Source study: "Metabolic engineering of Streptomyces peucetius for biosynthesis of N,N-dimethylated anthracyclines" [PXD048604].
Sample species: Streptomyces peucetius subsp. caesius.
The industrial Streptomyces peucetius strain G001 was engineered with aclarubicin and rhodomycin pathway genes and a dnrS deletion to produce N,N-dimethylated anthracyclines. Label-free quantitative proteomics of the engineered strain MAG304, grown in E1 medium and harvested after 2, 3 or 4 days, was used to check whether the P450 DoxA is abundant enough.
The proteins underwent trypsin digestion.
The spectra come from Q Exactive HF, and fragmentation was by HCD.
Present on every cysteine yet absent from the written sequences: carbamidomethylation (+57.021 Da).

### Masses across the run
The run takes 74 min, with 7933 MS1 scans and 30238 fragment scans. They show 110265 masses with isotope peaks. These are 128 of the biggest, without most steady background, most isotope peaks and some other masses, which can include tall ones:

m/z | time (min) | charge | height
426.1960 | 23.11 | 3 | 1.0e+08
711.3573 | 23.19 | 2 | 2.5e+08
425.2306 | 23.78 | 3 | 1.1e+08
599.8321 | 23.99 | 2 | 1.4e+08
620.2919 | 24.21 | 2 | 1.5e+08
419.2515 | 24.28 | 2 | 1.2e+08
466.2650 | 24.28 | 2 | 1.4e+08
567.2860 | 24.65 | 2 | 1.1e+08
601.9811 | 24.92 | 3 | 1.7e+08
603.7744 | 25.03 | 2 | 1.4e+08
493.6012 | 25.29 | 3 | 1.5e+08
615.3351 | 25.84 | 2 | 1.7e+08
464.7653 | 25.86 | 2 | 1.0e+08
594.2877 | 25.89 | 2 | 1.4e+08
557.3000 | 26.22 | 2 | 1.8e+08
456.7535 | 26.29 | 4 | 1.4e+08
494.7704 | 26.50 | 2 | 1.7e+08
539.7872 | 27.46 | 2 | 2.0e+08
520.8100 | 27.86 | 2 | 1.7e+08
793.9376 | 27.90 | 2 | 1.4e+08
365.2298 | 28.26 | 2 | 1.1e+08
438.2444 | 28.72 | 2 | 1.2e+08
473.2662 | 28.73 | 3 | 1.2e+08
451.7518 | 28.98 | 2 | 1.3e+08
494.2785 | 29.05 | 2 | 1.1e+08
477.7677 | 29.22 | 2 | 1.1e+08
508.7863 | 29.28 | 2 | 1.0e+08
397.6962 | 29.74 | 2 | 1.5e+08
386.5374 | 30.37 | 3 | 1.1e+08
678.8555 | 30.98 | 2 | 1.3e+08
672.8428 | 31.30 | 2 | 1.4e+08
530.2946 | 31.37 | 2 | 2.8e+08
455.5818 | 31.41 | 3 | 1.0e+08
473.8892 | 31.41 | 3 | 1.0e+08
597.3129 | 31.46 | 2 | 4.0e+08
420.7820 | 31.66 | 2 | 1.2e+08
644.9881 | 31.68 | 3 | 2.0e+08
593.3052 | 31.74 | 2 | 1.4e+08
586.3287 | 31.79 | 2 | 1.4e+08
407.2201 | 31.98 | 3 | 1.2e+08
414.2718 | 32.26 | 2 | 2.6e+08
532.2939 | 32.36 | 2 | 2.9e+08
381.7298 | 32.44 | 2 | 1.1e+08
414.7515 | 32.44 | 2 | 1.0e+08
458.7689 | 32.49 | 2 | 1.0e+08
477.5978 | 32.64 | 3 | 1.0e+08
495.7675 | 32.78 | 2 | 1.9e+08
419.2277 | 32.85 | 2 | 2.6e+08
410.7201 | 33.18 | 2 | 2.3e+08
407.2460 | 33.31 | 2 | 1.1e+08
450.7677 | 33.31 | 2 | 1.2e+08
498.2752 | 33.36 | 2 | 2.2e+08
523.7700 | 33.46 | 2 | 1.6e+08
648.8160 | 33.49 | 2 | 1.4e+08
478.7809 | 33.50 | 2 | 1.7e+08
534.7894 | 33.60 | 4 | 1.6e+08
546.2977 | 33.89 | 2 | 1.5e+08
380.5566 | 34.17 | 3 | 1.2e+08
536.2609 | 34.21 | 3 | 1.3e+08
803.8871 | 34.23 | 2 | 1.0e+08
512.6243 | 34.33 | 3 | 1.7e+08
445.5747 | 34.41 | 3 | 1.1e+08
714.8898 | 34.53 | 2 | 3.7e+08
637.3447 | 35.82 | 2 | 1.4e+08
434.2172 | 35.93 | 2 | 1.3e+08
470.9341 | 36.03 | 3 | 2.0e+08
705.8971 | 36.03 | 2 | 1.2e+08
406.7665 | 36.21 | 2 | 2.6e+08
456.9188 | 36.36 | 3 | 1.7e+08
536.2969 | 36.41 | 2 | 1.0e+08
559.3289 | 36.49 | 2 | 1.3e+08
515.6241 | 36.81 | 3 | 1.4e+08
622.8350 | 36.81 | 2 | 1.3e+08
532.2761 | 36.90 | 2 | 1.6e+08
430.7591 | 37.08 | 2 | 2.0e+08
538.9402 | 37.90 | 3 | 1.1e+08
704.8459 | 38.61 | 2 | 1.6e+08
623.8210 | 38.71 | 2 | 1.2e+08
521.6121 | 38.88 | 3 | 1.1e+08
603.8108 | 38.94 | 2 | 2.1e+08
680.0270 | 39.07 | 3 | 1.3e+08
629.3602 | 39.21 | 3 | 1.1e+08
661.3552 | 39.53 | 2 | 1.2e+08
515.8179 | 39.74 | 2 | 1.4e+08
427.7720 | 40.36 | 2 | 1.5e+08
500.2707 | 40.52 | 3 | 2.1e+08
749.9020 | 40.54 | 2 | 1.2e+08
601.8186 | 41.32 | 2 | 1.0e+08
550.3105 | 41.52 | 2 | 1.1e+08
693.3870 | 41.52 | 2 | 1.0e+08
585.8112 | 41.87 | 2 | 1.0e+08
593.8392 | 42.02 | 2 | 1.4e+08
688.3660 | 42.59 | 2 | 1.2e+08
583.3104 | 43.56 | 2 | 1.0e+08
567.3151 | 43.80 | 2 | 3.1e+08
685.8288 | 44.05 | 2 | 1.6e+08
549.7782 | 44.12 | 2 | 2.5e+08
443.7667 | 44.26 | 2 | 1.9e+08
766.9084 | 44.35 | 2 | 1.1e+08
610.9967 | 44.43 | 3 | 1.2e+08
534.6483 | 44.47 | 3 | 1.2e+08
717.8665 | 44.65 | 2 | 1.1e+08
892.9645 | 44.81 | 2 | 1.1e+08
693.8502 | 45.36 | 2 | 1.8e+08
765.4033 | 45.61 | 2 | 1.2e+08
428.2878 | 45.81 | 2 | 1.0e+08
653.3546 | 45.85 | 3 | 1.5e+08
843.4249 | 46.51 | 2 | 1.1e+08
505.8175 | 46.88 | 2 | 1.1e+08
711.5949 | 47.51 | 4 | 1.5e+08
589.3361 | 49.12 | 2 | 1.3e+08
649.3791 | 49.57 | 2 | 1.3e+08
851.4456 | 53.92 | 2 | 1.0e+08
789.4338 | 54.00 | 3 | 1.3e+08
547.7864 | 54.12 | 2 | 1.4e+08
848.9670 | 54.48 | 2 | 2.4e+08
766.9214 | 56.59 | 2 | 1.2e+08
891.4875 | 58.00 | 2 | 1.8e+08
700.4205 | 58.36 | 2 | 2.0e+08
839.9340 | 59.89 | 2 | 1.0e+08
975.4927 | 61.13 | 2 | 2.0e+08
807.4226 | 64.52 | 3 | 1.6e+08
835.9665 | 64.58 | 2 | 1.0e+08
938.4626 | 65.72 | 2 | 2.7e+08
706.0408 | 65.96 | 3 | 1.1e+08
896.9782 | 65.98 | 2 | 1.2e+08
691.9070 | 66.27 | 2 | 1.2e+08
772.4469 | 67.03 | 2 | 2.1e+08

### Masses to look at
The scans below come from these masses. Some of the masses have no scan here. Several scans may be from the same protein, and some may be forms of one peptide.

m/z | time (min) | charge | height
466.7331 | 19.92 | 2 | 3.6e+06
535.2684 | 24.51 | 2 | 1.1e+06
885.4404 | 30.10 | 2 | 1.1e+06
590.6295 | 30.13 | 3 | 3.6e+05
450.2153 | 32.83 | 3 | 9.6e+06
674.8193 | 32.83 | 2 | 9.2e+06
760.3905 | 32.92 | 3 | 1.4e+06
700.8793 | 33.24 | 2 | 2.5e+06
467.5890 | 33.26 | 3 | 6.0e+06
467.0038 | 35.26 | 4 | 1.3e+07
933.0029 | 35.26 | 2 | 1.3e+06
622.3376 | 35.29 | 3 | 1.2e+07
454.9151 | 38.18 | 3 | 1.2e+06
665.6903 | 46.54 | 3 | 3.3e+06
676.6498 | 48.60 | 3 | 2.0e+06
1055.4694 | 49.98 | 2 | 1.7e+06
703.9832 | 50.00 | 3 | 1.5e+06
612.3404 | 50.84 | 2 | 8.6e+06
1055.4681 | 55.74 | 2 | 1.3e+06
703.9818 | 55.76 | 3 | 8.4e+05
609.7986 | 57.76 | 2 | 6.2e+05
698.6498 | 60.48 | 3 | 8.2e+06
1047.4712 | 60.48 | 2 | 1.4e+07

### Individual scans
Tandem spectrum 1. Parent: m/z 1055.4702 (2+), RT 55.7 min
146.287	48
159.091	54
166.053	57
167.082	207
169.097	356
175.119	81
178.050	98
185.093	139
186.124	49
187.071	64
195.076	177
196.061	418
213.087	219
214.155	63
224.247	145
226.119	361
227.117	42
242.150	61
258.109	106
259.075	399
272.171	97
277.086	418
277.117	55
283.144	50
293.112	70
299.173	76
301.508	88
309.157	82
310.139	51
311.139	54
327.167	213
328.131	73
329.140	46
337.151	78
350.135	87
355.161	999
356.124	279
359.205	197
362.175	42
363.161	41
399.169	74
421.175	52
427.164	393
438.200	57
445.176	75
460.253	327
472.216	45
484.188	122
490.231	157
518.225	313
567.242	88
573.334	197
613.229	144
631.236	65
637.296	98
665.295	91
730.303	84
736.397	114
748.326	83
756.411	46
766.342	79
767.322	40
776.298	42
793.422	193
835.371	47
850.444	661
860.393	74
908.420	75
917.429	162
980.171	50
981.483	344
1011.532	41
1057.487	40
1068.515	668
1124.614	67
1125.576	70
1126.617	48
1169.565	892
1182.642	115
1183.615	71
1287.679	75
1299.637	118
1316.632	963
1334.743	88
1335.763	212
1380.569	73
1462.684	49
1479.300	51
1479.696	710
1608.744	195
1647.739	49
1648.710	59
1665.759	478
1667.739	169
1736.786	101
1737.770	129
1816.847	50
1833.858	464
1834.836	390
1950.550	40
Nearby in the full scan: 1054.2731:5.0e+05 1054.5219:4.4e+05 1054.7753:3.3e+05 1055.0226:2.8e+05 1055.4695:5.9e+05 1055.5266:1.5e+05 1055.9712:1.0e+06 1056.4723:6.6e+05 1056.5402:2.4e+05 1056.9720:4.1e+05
Likeliest peptide: EM[Oxidation]PAGEYFTSMGGYLTSRP
Confidence in the match: very high
Marked peaks: 272.171 (y2+), 359.205 (y3+), 460.253 (y4+), 573.334 (y5+), 736.397 (y6+), 793.422 (y7+), 850.444 (y8+), 981.483 (y9+), 1068.515 (y10+), 1169.565 (y11+), 1316.632 (y12+), 1479.696 (y13+), 1608.744 (y14+), 1665.759 (y15+), 1736.786 (y16+), 1833.858 (y17+), 917.429 (y17++), 277.086 (b2+), 445.176 (b4+), 631.236 (b6+), 1647.739 (y15-H2O+), 860.393 (y16-NH3++), 908.420 (y17-H2O++), 213.087 (b2-CH4SO+), 259.075 (b2-H2O+), 310.139 (b3-CH4SO+), 356.124 (b3-H2O+), 427.164 (b4-H2O+), 438.200 (b5-CH4SO+), 484.188 (b5-H2O+), 567.242 (b6-CH4SO+), 613.229 (b6-H2O+), 730.303 (b7-CH4SO+), 776.298 (b7-H2O+), 169.097 (int(PA)), 187.071 (int(GE)), 226.119 (int(PAG)), 258.109 (int(AGE)), 283.144 (int(YF-CO)), 293.112 (int(EY)), 311.139 (int(YF)), 350.135 (int(GEY)), 355.161 (int(PAGE)), 421.175 (int(AGEY)), 518.225 (int(PAGEY)), 665.295 (int(PAGEYF))

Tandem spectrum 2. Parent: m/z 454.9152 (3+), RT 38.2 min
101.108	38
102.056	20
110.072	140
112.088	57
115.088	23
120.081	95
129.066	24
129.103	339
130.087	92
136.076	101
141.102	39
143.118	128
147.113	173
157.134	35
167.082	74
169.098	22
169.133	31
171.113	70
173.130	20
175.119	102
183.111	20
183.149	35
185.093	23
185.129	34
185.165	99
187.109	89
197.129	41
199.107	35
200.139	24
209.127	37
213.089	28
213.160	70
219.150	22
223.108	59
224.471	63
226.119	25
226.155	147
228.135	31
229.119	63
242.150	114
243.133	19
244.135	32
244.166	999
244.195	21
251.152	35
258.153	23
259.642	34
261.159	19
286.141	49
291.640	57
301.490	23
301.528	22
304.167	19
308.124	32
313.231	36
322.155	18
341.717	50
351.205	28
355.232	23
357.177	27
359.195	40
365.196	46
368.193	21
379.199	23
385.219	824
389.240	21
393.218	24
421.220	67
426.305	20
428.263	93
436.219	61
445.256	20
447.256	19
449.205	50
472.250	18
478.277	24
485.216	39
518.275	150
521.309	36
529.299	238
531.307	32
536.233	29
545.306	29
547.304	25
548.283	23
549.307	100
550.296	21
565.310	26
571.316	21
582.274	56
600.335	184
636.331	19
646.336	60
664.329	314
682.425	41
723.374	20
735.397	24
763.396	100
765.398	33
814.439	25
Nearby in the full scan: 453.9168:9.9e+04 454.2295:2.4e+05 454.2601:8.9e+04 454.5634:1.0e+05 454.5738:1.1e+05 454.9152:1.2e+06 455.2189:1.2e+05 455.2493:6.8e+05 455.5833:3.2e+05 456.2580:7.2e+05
Likeliest peptide: KSYGIDVAGIDPK
Confidence in the match: very high
Marked peaks: 147.113 (y1+), 244.166 (y2+), 359.195 (y3+), 529.299 (y5+), 600.335 (y6+), 814.439 (y8+), 379.199 (b3+), 436.219 (b4+), 549.307 (b5+), 664.329 (b6+), 763.396 (b7+), 129.103 (y1-H2O+), 130.087 (y1-NH3+), 226.155 (y2-H2O+), 199.107 (b2-NH3+), 101.108 (a1+), 351.205 (a3+), 521.309 (a5+), 636.331 (a6+), 228.135 (int(VAG)), 242.150 (int(AGI)), 286.141 (int(GID)), 308.124 (int(SYG)), 357.177 (int(AGID)), 449.205 (int(YGID)), 136.076 (imm Y)

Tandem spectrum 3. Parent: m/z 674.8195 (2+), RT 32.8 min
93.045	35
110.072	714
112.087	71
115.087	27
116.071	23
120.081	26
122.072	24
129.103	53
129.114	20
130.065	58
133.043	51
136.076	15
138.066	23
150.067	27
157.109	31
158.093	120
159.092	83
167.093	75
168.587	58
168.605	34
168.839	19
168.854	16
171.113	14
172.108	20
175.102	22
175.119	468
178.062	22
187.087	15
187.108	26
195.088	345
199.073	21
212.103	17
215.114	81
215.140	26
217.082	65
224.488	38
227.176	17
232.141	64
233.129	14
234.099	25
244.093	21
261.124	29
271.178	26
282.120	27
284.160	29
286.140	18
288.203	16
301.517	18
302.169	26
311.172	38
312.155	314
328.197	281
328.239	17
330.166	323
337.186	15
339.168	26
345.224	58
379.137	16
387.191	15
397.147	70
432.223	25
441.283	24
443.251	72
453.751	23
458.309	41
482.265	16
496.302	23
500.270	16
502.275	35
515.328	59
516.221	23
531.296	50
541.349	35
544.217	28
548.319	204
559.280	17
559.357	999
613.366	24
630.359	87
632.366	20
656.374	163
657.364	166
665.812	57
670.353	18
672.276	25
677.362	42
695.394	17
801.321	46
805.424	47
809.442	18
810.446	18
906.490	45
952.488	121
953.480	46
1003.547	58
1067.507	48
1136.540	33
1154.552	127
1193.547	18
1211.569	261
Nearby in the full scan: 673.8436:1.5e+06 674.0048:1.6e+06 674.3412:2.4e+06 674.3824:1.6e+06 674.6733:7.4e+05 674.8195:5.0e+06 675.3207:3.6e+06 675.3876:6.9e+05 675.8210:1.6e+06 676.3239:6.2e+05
Likeliest peptide: HGSDFQEPYLR
Confidence in the match: very high
Marked peaks: 175.119 (y1+), 288.203 (y2+), 548.319 (y4+), 677.362 (y5+), 805.424 (y6+), 952.488 (y7+), 1067.507 (y8+), 1154.552 (y9+), 1211.569 (y10+), 195.088 (b2+), 282.120 (b3+), 397.147 (b4+), 544.217 (b5+), 672.276 (b6+), 801.321 (b7+), 157.109 (y1-H2O+), 158.093 (y1-NH3+), 271.178 (y2-NH3+), 531.296 (y4-NH3+), 1136.540 (y9-H2O+), 379.137 (b4-H2O+), 167.093 (a2+), 516.221 (a5+), 665.812 (parent-H2O++), 233.129 (int(PY-CO)), 261.124 (int(PY)), 110.072 (imm H), 112.087 (imm R-NH3), 120.081 (imm F), 129.114 (imm R), 136.076 (imm Y)
Likely interfering peptide: KAGVENAWCPPNAQHALR [z=3] - 496.302 (y4+), 670.353 (b7+), 695.394 (y6+), 809.442 (y7+), 906.490 (y8+), 1003.547 (y9+)

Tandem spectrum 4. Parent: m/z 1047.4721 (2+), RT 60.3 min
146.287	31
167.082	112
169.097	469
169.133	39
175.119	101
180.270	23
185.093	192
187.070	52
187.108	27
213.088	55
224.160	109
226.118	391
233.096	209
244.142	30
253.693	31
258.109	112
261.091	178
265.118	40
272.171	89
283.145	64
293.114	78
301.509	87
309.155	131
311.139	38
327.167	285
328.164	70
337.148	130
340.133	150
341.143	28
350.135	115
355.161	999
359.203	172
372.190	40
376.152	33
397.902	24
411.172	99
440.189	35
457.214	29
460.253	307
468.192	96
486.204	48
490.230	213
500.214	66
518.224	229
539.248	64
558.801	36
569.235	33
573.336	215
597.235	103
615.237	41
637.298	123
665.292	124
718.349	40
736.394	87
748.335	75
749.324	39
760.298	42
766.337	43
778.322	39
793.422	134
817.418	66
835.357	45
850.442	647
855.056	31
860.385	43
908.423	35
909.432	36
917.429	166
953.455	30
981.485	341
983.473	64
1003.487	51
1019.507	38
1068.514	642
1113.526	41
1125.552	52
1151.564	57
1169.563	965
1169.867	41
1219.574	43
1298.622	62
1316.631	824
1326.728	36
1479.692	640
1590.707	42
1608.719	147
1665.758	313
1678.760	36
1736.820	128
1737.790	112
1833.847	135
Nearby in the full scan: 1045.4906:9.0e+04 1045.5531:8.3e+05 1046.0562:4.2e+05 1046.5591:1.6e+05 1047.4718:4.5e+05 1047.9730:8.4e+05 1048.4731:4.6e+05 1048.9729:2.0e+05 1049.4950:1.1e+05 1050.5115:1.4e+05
Compared with scan 1, this peptide measures about 16.00 Da lighter. The peaks in common include that scan's y9+, y10+, y11+, y12+, y13+, y15+, y17+ and y17++. Shifted by that mass: scan 1's b2+ to 261.091.
Likeliest peptide: EMPAGEYFTSMGGYLTSRP
Confidence in the match: very high
Marked peaks: 272.171 (y2+), 359.203 (y3+), 460.253 (y4+), 573.336 (y5+), 736.394 (y6+), 793.422 (y7+), 850.442 (y8+), 981.485 (y9+), 1068.514 (y10+), 1169.563 (y11+), 1316.631 (y12+), 1479.692 (y13+), 1665.758 (y15+), 1833.847 (y17+), 917.429 (y17++), 261.091 (b2+), 486.204 (b5+), 1151.564 (y11-H2O+), 1298.622 (y12-H2O+), 860.385 (y16-NH3++), 908.423 (y17-H2O++), 340.133 (b3-H2O+), 411.172 (b4-H2O+), 468.192 (b5-H2O+), 597.235 (b6-H2O+), 760.298 (b7-H2O+), 233.096 (a2+), 169.097 (int(PA)), 187.070 (int(GE)), 226.118 (int(PAG)), 244.142 (int(SR)), 258.109 (int(AGE)), 265.118 (int(EY-CO)), 283.145 (int(YF-CO)), 293.114 (int(EY)), 311.139 (int(YF)), 350.135 (int(GEY)), 355.161 (int(PAGE)), 518.224 (int(PAGEY)), 665.292 (int(PAGEYF))

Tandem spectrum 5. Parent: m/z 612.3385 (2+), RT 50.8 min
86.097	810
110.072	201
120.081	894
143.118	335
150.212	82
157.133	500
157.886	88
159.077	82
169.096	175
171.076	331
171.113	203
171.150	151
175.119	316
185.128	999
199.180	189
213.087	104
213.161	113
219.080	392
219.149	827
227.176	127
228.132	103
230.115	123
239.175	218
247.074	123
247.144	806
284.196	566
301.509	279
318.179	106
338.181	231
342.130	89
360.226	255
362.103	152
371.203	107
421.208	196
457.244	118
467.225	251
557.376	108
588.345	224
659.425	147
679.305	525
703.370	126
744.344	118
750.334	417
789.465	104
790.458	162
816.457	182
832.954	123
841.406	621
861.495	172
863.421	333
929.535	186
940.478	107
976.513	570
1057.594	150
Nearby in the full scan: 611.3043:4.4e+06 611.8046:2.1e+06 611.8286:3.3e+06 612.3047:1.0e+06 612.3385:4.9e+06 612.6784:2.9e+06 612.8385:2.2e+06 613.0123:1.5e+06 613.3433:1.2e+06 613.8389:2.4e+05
Likeliest peptide: ALVVPATDYFK
Confidence in the match: moderate
Marked peaks: 457.244 (y3+), 841.406 (y7+), 421.208 (y7++), 940.478 (y8+), 185.128 (b2+), 284.196 (b3+), 157.133 (a2+), 86.097 (imm L/I), 120.081 (imm F)

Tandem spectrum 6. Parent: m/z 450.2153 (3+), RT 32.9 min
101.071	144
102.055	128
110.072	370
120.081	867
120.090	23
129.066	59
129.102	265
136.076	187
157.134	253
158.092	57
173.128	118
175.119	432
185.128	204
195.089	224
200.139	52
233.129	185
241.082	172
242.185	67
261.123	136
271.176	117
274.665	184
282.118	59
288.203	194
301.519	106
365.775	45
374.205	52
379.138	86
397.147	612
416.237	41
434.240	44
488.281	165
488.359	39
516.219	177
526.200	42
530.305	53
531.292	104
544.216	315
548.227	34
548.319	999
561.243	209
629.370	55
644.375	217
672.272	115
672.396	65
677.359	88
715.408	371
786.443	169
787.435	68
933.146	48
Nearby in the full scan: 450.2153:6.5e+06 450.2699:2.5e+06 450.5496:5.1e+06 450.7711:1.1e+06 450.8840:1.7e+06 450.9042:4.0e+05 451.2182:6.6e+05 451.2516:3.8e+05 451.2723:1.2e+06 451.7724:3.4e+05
Same neutral mass as scan 3, at another charge and at about the same time. Recurring here: that scan's b3+, b4+, b5+, b6+, y1+, y2+, y4+ and y5+.
Likeliest peptide: HGSDFQEPYLR
Confidence in the match: very high
Marked peaks: 175.119 (y1+), 288.203 (y2+), 548.319 (y4+), 274.665 (y4++), 677.359 (y5+), 195.089 (b2+), 282.118 (b3+), 397.147 (b4+), 544.216 (b5+), 672.272 (b6+), 158.092 (y1-NH3+), 271.176 (y2-NH3+), 434.240 (y3-NH3+), 530.305 (y4-H2O+), 531.292 (y4-NH3+), 379.138 (b4-H2O+), 526.200 (b5-H2O+), 516.219 (a5+), 233.129 (int(PY-CO)), 261.123 (int(PY)), 374.205 (int(PYL)), 101.071 (imm Q), 102.055 (imm E), 110.072 (imm H), 120.081 (imm F), 136.076 (imm Y)

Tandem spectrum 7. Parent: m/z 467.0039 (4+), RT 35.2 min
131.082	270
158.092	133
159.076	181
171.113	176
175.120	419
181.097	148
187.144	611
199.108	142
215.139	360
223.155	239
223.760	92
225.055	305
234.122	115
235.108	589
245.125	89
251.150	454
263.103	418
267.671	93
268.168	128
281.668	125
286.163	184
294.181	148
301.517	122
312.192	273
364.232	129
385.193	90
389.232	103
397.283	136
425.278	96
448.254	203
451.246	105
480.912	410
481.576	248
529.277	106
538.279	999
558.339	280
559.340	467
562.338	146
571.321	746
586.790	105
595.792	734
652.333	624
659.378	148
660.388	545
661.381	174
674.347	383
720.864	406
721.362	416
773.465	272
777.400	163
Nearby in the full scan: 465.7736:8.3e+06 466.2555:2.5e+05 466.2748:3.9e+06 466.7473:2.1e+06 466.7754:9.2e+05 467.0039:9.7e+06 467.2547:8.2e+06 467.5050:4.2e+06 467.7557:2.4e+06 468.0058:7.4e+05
Likeliest peptide: PTLLHLDSSARPESVSR
Confidence in the match: very high
Marked peaks: 175.120 (y1+), 448.254 (y4+), 674.347 (y6+), 451.246 (y8++), 538.279 (y10++), 595.792 (y11++), 652.333 (y12++), 720.864 (y13++), 480.912 (y13+++), 777.400 (y14++), 199.108 (b2+), 312.192 (b3+), 425.278 (b4+), 562.338 (b5+), 281.668 (b5++), 158.092 (y1-NH3+), 245.125 (y2-NH3+), 529.277 (y10-H2O++), 586.790 (y11-H2O++), 181.097 (b2-H2O+), 294.181 (b3-H2O+), 171.113 (a2+), 397.283 (a4+), 131.082 (int(SA-CO)), 159.076 (int(SA)), 187.144 (int(TL-CO)), 215.139 (int(TL)), 223.155 (int(LH-CO)), 251.150 (int(LH)), 364.232 (int(LLH)), 721.362 (y13++ 13C)

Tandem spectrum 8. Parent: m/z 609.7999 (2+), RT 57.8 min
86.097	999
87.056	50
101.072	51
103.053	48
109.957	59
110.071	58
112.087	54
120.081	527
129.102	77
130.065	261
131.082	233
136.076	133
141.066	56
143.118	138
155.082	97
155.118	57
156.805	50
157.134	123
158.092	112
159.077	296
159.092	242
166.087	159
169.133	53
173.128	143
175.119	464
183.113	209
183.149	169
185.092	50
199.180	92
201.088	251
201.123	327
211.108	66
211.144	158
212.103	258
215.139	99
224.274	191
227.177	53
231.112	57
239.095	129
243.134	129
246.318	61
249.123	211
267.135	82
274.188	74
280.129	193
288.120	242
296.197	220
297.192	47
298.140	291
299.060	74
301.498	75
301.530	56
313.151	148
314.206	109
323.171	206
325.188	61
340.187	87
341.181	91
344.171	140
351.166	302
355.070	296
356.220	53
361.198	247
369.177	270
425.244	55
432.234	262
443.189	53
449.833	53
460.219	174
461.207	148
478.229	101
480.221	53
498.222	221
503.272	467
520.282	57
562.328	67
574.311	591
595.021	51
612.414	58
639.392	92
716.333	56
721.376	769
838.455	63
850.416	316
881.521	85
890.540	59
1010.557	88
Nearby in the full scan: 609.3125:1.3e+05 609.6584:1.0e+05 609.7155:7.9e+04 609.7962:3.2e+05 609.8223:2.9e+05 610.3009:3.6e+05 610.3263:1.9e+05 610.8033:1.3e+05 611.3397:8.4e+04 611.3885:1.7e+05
Likeliest peptide: [Gln->pyro-Glu]-QVSAEFAAAWR
Confidence in the match: very high
Marked peaks: 175.119 (y1+), 361.198 (y2+), 432.234 (y3+), 503.272 (y4+), 574.311 (y5+), 721.376 (y6+), 850.416 (y7+), 211.108 (b2+), 298.140 (b3+), 369.177 (b4+), 498.222 (b5+), 716.333 (b7+), 158.092 (y1-NH3+), 344.171 (y2-NH3+), 280.129 (b3-H2O+), 351.166 (b4-H2O+), 183.113 (a2+), 341.181 (a4+), 131.082 (int(SA-CO)), 141.066 (int(SA-H2O)), 159.077 (int(SA)), 201.088 (int(AE)), 288.120 (int(SAE)), 101.072 (imm Q), 112.087 (imm R-NH3), 120.081 (imm F), 159.092 (imm W)

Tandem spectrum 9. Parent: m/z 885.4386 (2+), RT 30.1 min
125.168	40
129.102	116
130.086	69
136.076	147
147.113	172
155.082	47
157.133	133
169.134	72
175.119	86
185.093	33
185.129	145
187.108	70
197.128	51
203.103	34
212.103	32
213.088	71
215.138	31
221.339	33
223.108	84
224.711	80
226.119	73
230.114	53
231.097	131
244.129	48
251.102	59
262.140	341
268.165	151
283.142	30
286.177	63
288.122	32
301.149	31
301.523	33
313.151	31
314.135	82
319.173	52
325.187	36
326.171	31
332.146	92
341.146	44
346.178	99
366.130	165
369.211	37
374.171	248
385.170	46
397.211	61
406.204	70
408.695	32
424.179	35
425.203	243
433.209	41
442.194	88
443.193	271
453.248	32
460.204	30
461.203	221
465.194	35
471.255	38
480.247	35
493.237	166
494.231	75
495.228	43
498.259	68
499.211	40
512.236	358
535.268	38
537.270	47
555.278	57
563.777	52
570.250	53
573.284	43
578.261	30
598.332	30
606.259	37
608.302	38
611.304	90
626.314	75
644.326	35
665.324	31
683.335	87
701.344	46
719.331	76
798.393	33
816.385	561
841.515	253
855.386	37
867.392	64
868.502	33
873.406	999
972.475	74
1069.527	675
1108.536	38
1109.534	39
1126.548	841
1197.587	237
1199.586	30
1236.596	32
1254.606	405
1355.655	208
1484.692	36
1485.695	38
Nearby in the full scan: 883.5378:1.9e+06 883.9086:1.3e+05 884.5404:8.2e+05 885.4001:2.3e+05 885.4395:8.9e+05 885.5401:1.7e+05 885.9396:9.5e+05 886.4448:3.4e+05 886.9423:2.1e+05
Likeliest peptide: ALTETGAGPVGPPESSGSR
Confidence in the match: very high
Marked peaks: 175.119 (y1+), 319.173 (y3+), 406.204 (y4+), 493.237 (y5+), 719.331 (y7+), 816.385 (y8+), 873.406 (y9+), 972.475 (y10+), 1069.527 (y11+), 535.268 (y11++), 1126.548 (y12+), 563.777 (y12++), 1197.587 (y13+), 1254.606 (y14+), 1355.655 (y15+), 1484.692 (y16+), 185.129 (b2+), 286.177 (b3+), 573.284 (b6+), 644.326 (b7+), 701.344 (b8+), 798.393 (b9+), 1108.536 (y12-H2O+), 1236.596 (y14-H2O+), 268.165 (b3-H2O+), 397.211 (b4-H2O+), 498.259 (b5-H2O+), 555.278 (b6-H2O+), 626.314 (b7-H2O+), 683.335 (b8-H2O+), 157.133 (a2+), 155.082 (int(GP)), 169.134 (int(PV-CO)), 197.128 (int(PV)), 203.103 (int(TE-CO)), 212.103 (int(TGA-H2O)), 213.088 (int(TE-H2O)), 215.138 (int(LT)), 226.119 (int(AGP)), 230.114 (int(TGA)), 231.097 (int(TE)), 283.142 (int(GAGP)), 314.135 (int(PES)), 325.187 (int(AGPV)), 332.146 (int(TET)), 1109.534 (y12-H2O+ 13C), 1485.695 (y16+ 13C)

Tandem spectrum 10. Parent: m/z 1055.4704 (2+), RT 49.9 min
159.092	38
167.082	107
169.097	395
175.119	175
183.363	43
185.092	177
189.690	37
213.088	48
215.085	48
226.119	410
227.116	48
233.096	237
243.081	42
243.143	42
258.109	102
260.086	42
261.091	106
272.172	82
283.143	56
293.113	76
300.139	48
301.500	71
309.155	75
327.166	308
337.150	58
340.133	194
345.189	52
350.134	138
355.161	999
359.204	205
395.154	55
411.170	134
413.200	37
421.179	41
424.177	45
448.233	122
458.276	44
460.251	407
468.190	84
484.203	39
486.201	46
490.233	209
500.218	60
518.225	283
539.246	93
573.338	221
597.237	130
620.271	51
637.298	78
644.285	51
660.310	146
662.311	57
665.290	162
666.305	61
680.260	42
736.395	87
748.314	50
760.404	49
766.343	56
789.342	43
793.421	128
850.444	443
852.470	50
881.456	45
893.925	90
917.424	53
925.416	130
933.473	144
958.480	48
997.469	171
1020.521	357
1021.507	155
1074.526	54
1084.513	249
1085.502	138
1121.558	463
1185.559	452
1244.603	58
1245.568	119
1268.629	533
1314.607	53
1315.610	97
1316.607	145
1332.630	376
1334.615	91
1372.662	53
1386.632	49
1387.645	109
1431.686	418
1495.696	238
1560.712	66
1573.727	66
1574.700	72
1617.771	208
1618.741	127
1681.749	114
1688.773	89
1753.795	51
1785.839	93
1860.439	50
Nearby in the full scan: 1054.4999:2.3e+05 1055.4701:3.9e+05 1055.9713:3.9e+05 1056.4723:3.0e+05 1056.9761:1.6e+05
Same precursor as scan 1, but 6 min earlier. A modification may sit on another residue here, which would move the fragments between the two sites. Recurring here: that scan's y2+, y3+, y4+, y5+, y6+, y7+ and y8+.
Likeliest peptide: EMPAGEYFTSM[Oxidation]GGYLTSRP
Confidence in the match: very high
Marked peaks: 272.172 (y2+), 359.204 (y3+), 460.251 (y4+), 573.338 (y5+), 736.395 (y6+), 793.421 (y7+), 850.444 (y8+), 997.469 (y9+), 1084.513 (y10+), 1185.559 (y11+), 1332.630 (y12+), 1495.696 (y13+), 1681.749 (y15+), 925.416 (y17++), 261.091 (b2+), 486.201 (b5+), 490.233 (y9-H2O++), 1121.558 (y11-CH4SO+), 1268.629 (y12-CH4SO+), 1314.607 (y12-H2O+), 1315.610 (y12-NH3+), 1431.686 (y13-CH4SO+), 1785.839 (y17-CH4SO+), 243.081 (b2-H2O+), 340.133 (b3-H2O+), 411.170 (b4-H2O+), 468.190 (b5-H2O+), 597.237 (b6-H2O+), 233.096 (a2+), 226.119 (int(PAG)), 258.109 (int(AGE)), 300.139 (int(MPA)), 345.189 (int(TSR)), 350.134 (int(GEY)), 355.161 (int(PAGE)), 458.276 (int(LTSR)), 518.225 (int(PAGEY)), 665.290 (int(PAGEYF)), 1316.607 (y12-NH3+ 13C)

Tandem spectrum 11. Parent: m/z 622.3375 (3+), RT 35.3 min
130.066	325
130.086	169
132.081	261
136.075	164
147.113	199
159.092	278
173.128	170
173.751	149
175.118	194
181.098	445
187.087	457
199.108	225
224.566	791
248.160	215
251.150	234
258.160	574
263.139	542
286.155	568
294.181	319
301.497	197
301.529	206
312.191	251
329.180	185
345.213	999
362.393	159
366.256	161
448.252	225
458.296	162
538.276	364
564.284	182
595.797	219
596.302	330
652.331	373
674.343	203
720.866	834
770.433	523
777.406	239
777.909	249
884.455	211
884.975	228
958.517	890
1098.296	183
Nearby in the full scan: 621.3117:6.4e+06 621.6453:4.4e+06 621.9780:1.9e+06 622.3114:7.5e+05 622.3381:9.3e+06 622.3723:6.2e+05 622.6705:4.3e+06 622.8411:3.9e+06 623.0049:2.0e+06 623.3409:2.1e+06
Same neutral mass as scan 7, in a different charge state and at about the same time. Recurring here: scan 7's y1+, y4+, y6+, y10++, y11++, y12++, y13++ and y14++.
Likeliest peptide: PTLLHLDSSARPESVSR
Confidence in the match: very high
Marked peaks: 175.118 (y1+), 448.252 (y4+), 674.343 (y6+), 538.276 (y10++), 595.797 (y11++), 652.331 (y12++), 720.866 (y13++), 777.406 (y14++), 884.455 (y16++), 199.108 (b2+), 312.191 (b3+), 181.098 (b2-H2O+), 294.181 (b3-H2O+), 777.909 (y14++ 13C)

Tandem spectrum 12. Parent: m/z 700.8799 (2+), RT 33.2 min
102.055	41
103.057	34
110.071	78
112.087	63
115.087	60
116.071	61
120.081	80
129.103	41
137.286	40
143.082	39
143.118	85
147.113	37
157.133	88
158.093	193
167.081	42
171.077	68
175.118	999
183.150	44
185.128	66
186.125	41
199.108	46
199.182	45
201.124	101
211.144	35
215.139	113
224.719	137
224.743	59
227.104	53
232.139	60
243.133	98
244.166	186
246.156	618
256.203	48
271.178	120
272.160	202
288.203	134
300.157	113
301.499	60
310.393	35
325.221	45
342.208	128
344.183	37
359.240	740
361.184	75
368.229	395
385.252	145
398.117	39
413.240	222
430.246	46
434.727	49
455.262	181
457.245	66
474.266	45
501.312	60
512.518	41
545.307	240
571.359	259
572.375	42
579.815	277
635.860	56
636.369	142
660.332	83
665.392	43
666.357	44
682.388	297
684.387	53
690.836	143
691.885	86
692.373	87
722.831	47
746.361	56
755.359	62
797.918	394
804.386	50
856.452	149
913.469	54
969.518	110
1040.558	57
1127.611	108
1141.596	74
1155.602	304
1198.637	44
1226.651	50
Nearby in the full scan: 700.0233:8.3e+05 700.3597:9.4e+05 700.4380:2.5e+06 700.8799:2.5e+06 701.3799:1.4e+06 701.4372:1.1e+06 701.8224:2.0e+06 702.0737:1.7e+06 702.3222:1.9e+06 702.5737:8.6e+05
Likeliest peptide: LETAGIRDLGEAR
Confidence in the match: very high
Marked peaks: 175.118 (y1+), 246.156 (y2+), 545.307 (y5+), 660.332 (y6+), 579.815 (y11++), 243.133 (b2+), 344.183 (b3+), 856.452 (b8+), 1155.602 (b11+), 1226.651 (b12+), 158.093 (y1-NH3+), 1040.558 (y10-NH3+), 1141.596 (y11-NH3+), 215.139 (a2+), 1127.611 (a11+), 1198.637 (a12+), 692.373 (parent-NH3++), 300.157 (int(LGE)), 102.055 (imm E), 112.087 (imm R-NH3)

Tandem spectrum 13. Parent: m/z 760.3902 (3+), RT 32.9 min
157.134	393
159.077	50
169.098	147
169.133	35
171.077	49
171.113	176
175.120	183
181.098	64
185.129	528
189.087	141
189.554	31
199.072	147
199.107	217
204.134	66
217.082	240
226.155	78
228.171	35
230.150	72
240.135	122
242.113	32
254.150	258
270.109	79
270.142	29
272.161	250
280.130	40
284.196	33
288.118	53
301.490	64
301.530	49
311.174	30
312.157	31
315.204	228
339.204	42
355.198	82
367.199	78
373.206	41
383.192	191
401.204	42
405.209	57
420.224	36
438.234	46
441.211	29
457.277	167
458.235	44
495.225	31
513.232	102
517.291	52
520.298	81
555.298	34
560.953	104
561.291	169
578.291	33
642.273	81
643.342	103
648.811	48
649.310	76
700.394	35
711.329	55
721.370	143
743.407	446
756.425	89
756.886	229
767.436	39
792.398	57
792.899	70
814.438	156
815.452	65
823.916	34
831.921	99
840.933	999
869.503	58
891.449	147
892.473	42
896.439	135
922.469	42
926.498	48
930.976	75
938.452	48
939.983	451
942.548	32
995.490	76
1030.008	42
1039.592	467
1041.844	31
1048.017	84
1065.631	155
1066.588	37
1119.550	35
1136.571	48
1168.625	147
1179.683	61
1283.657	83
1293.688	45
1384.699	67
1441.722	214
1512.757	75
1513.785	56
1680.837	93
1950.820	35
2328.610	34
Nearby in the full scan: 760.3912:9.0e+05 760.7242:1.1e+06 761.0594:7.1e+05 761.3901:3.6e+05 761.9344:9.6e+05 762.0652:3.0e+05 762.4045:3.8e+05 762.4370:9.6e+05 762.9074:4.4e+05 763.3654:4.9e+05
Likeliest peptide: LASEPTPAAGTDEPKAPQLTER
Confidence in the match: very high
Marked peaks: 175.120 (y1+), 405.209 (y3+), 743.407 (y6+), 814.438 (y7+), 942.548 (y8+), 1039.592 (y9+), 520.298 (y9++), 1168.625 (y10+), 1283.657 (y11+), 1384.699 (y12+), 1441.722 (y13+), 721.370 (y13++), 1512.757 (y14+), 756.886 (y14++), 792.398 (y15++), 1680.837 (y16+), 840.933 (y16++), 891.449 (y17++), 939.983 (y18++), 1048.017 (y20++), 185.129 (b2+), 272.161 (b3+), 401.204 (b4+), 831.921 (y16-H2O++), 930.976 (y18-H2O++), 995.490 (y19-H2O++), 254.150 (b3-H2O+), 383.192 (b4-H2O+), 157.134 (a2+), 373.206 (a4+), 159.077 (int(AS)), 169.098 (int(PA)), 171.113 (int(PT-CO)), 181.098 (int(PT-H2O)), 189.087 (int(SE-CO)), 199.072 (int(SE-H2O)), 199.107 (int(PT)), 217.082 (int(SE)), 226.155 (int(PK)), 240.135 (int(PAA)), 270.109 (int(ASE-H2O)), 270.142 (int(TPA)), 288.118 (int(ASE)), 339.204 (int(PQL)), 355.198 (int(EPK)), 367.199 (int(PTPA)), 438.234 (int(PTPAA)), 513.232 (int(PAAGTD)), 792.899 (y15++ 13C)

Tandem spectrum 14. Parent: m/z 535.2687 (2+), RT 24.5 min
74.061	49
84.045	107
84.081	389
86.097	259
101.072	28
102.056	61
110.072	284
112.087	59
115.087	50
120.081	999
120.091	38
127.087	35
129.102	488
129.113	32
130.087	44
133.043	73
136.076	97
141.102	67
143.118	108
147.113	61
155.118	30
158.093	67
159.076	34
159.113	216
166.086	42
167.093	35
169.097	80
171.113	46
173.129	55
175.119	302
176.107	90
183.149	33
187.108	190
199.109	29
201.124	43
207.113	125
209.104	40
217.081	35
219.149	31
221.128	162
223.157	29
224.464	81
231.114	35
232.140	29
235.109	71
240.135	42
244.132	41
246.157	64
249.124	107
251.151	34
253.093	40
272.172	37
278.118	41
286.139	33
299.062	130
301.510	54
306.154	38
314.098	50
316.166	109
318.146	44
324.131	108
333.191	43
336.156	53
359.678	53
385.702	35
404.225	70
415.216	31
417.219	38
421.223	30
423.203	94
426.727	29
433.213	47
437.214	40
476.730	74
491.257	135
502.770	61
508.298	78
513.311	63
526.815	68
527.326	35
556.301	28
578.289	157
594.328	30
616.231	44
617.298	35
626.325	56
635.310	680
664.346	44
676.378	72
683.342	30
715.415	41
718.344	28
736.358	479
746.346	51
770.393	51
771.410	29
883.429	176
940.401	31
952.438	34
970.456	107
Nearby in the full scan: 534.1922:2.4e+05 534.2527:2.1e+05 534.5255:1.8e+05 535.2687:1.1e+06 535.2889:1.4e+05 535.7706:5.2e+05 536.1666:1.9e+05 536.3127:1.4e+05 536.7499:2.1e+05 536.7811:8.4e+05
Likeliest peptide: VSFTGSSATGR
Confidence in the match: very high
Marked peaks: 175.119 (y1+), 232.140 (y2+), 333.191 (y3+), 404.225 (y4+), 491.257 (y5+), 578.289 (y6+), 635.310 (y7+), 736.358 (y8+), 883.429 (y9+), 970.456 (y10+), 187.108 (b2+), 158.093 (y1-NH3+), 617.298 (y7-H2O+), 718.344 (y8-H2O+), 359.678 (y8-H2O++), 433.213 (y9-H2O++), 952.438 (y10-H2O+), 476.730 (y10-H2O++), 169.097 (b2-H2O+), 316.166 (b3-H2O+), 159.113 (a2+), 159.076 (int(TG)), 207.113 (int(SF-CO)), 221.128 (int(FT-CO)), 231.114 (int(FT-H2O)), 235.109 (int(SF)), 249.124 (int(FT)), 318.146 (int(SFT-H2O)), 336.156 (int(SFT)), 74.061 (imm T), 112.087 (imm R-NH3), 120.081 (imm F), 129.113 (imm R)

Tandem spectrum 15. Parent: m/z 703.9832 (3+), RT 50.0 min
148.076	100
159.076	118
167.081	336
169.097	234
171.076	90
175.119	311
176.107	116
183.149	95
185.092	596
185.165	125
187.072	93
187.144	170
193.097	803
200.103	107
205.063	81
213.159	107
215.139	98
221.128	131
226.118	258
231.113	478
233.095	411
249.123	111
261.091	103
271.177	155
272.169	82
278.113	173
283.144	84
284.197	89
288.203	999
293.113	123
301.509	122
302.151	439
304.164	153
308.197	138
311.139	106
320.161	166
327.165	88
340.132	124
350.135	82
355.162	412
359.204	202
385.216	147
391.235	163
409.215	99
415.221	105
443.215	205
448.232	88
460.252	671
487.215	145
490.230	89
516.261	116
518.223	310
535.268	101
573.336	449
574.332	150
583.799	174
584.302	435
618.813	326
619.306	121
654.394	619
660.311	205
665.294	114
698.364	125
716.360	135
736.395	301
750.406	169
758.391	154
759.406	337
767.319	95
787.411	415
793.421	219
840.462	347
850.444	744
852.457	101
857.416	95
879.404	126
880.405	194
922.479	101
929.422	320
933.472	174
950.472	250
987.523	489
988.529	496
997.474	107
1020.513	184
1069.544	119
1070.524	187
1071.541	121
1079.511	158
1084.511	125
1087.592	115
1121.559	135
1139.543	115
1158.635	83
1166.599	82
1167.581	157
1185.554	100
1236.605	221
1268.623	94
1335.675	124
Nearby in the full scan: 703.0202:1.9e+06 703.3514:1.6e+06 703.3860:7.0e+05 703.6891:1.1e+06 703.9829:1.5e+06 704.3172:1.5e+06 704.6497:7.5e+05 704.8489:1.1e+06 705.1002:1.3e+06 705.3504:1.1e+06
Same neutral mass as scan 10, in a different charge state and at about the same time. The peaks in common include that scan's y4+, y5+, y6+, y7+, y8+, y9+, y10+ and y11+.
Likeliest peptide: EMPAGEYFTSM[Oxidation]GGYLTSRP
Confidence in the match: very high
Marked peaks: 272.169 (y2+), 359.204 (y3+), 460.252 (y4+), 573.336 (y5+), 736.395 (y6+), 793.421 (y7+), 850.444 (y8+), 997.474 (y9+), 1084.511 (y10+), 1185.554 (y11+), 261.091 (b2+), 1020.513 (y10-CH4SO+), 1121.559 (y11-CH4SO+), 1268.623 (y12-CH4SO+), 340.132 (b3-H2O+), 233.095 (a2+)
Likely interfering peptide: RIDMLSAYETTGELPPIPAHHPQQD [z=4] - 385.216 (b3+), 487.215 (y4+), 516.261 (b4+), 787.411 (b7+), 929.422 (y8+), 950.472 (b8+), 1236.605 (y11+)

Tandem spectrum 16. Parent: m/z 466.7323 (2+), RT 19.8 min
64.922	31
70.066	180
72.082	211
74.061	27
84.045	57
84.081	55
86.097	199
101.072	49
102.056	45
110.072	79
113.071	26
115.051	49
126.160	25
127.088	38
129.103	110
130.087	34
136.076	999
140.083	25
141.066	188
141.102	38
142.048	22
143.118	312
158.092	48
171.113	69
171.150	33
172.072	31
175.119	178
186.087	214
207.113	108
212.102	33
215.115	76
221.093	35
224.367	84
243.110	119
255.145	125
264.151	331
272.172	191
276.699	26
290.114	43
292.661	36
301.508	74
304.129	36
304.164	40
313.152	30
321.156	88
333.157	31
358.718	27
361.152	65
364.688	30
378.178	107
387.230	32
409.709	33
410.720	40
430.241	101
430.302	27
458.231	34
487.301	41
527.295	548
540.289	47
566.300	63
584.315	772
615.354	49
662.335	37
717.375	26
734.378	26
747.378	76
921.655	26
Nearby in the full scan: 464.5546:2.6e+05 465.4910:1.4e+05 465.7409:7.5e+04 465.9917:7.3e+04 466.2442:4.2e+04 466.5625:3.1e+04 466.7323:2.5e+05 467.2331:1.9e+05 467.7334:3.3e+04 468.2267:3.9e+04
Likeliest peptide: GGAYGPGTPR
Confidence in the match: very high
Marked peaks: 175.119 (y1+), 272.172 (y2+), 430.241 (y4+), 527.295 (y5+), 264.151 (y5++), 584.315 (y6+), 292.661 (y6++), 747.378 (y7+), 409.709 (y8++), 115.051 (b2+), 186.087 (b3+), 255.145 (y2-NH3+), 566.300 (y6-H2O+), 158.092 (a3+), 212.102 (int(GPG)), 221.093 (int(YG)), 313.152 (int(GPGT)), 70.066 (imm P), 74.061 (imm T), 136.076 (imm Y)

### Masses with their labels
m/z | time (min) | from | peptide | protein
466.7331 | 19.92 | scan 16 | GGAYGPGTPR | azoR
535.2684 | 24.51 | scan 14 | VSFTGSSATGR | -
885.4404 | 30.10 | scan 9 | ALTETGAGPVGPPESSGSR | -
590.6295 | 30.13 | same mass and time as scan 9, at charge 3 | ALTETGAGPVGPPESSGSR | -
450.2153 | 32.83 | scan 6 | HGSDFQEPYLR | azoR
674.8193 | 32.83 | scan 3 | HGSDFQEPYLR | azoR
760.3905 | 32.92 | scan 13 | LASEPTPAAGTDEPKAPQLTER | -
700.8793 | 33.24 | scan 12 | LETAGIRDLGEAR | azoR
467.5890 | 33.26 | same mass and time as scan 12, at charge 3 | LETAGIRDLGEAR | azoR
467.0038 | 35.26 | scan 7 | PTLLHLDSSARPESVSR | azoR
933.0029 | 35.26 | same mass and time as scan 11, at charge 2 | PTLLHLDSSARPESVSR | azoR
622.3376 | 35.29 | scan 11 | PTLLHLDSSARPESVSR | azoR
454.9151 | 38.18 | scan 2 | KSYGIDVAGIDPK | -
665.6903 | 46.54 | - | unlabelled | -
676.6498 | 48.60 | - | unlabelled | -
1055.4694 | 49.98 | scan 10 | EMPAGEYFTSM[Oxidation]GGYLTSRP | -
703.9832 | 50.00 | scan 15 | EMPAGEYFTSM[Oxidation]GGYLTSRP | -
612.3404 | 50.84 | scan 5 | ALVVPATDYFK (uncertain) | -
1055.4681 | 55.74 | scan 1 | EM[Oxidation]PAGEYFTSMGGYLTSRP | -
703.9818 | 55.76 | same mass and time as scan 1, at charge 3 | EM[Oxidation]PAGEYFTSMGGYLTSRP | -
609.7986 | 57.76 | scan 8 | [Gln->pyro-Glu]-QVSAEFAAAWR | azoR
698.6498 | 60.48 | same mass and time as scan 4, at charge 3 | EMPAGEYFTSMGGYLTSRP | -
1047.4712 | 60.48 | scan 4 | EMPAGEYFTSMGGYLTSRP | -

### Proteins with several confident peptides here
- Scans 3, 6, 7, 8, 11, 12 and 16: 5 peptides of FMN dependent NADH:quinone oxidoreductase (azoR, A0ABY6IFV2). These scans cover residues 2-29, 61-73 and 151-171 of its 223 residues.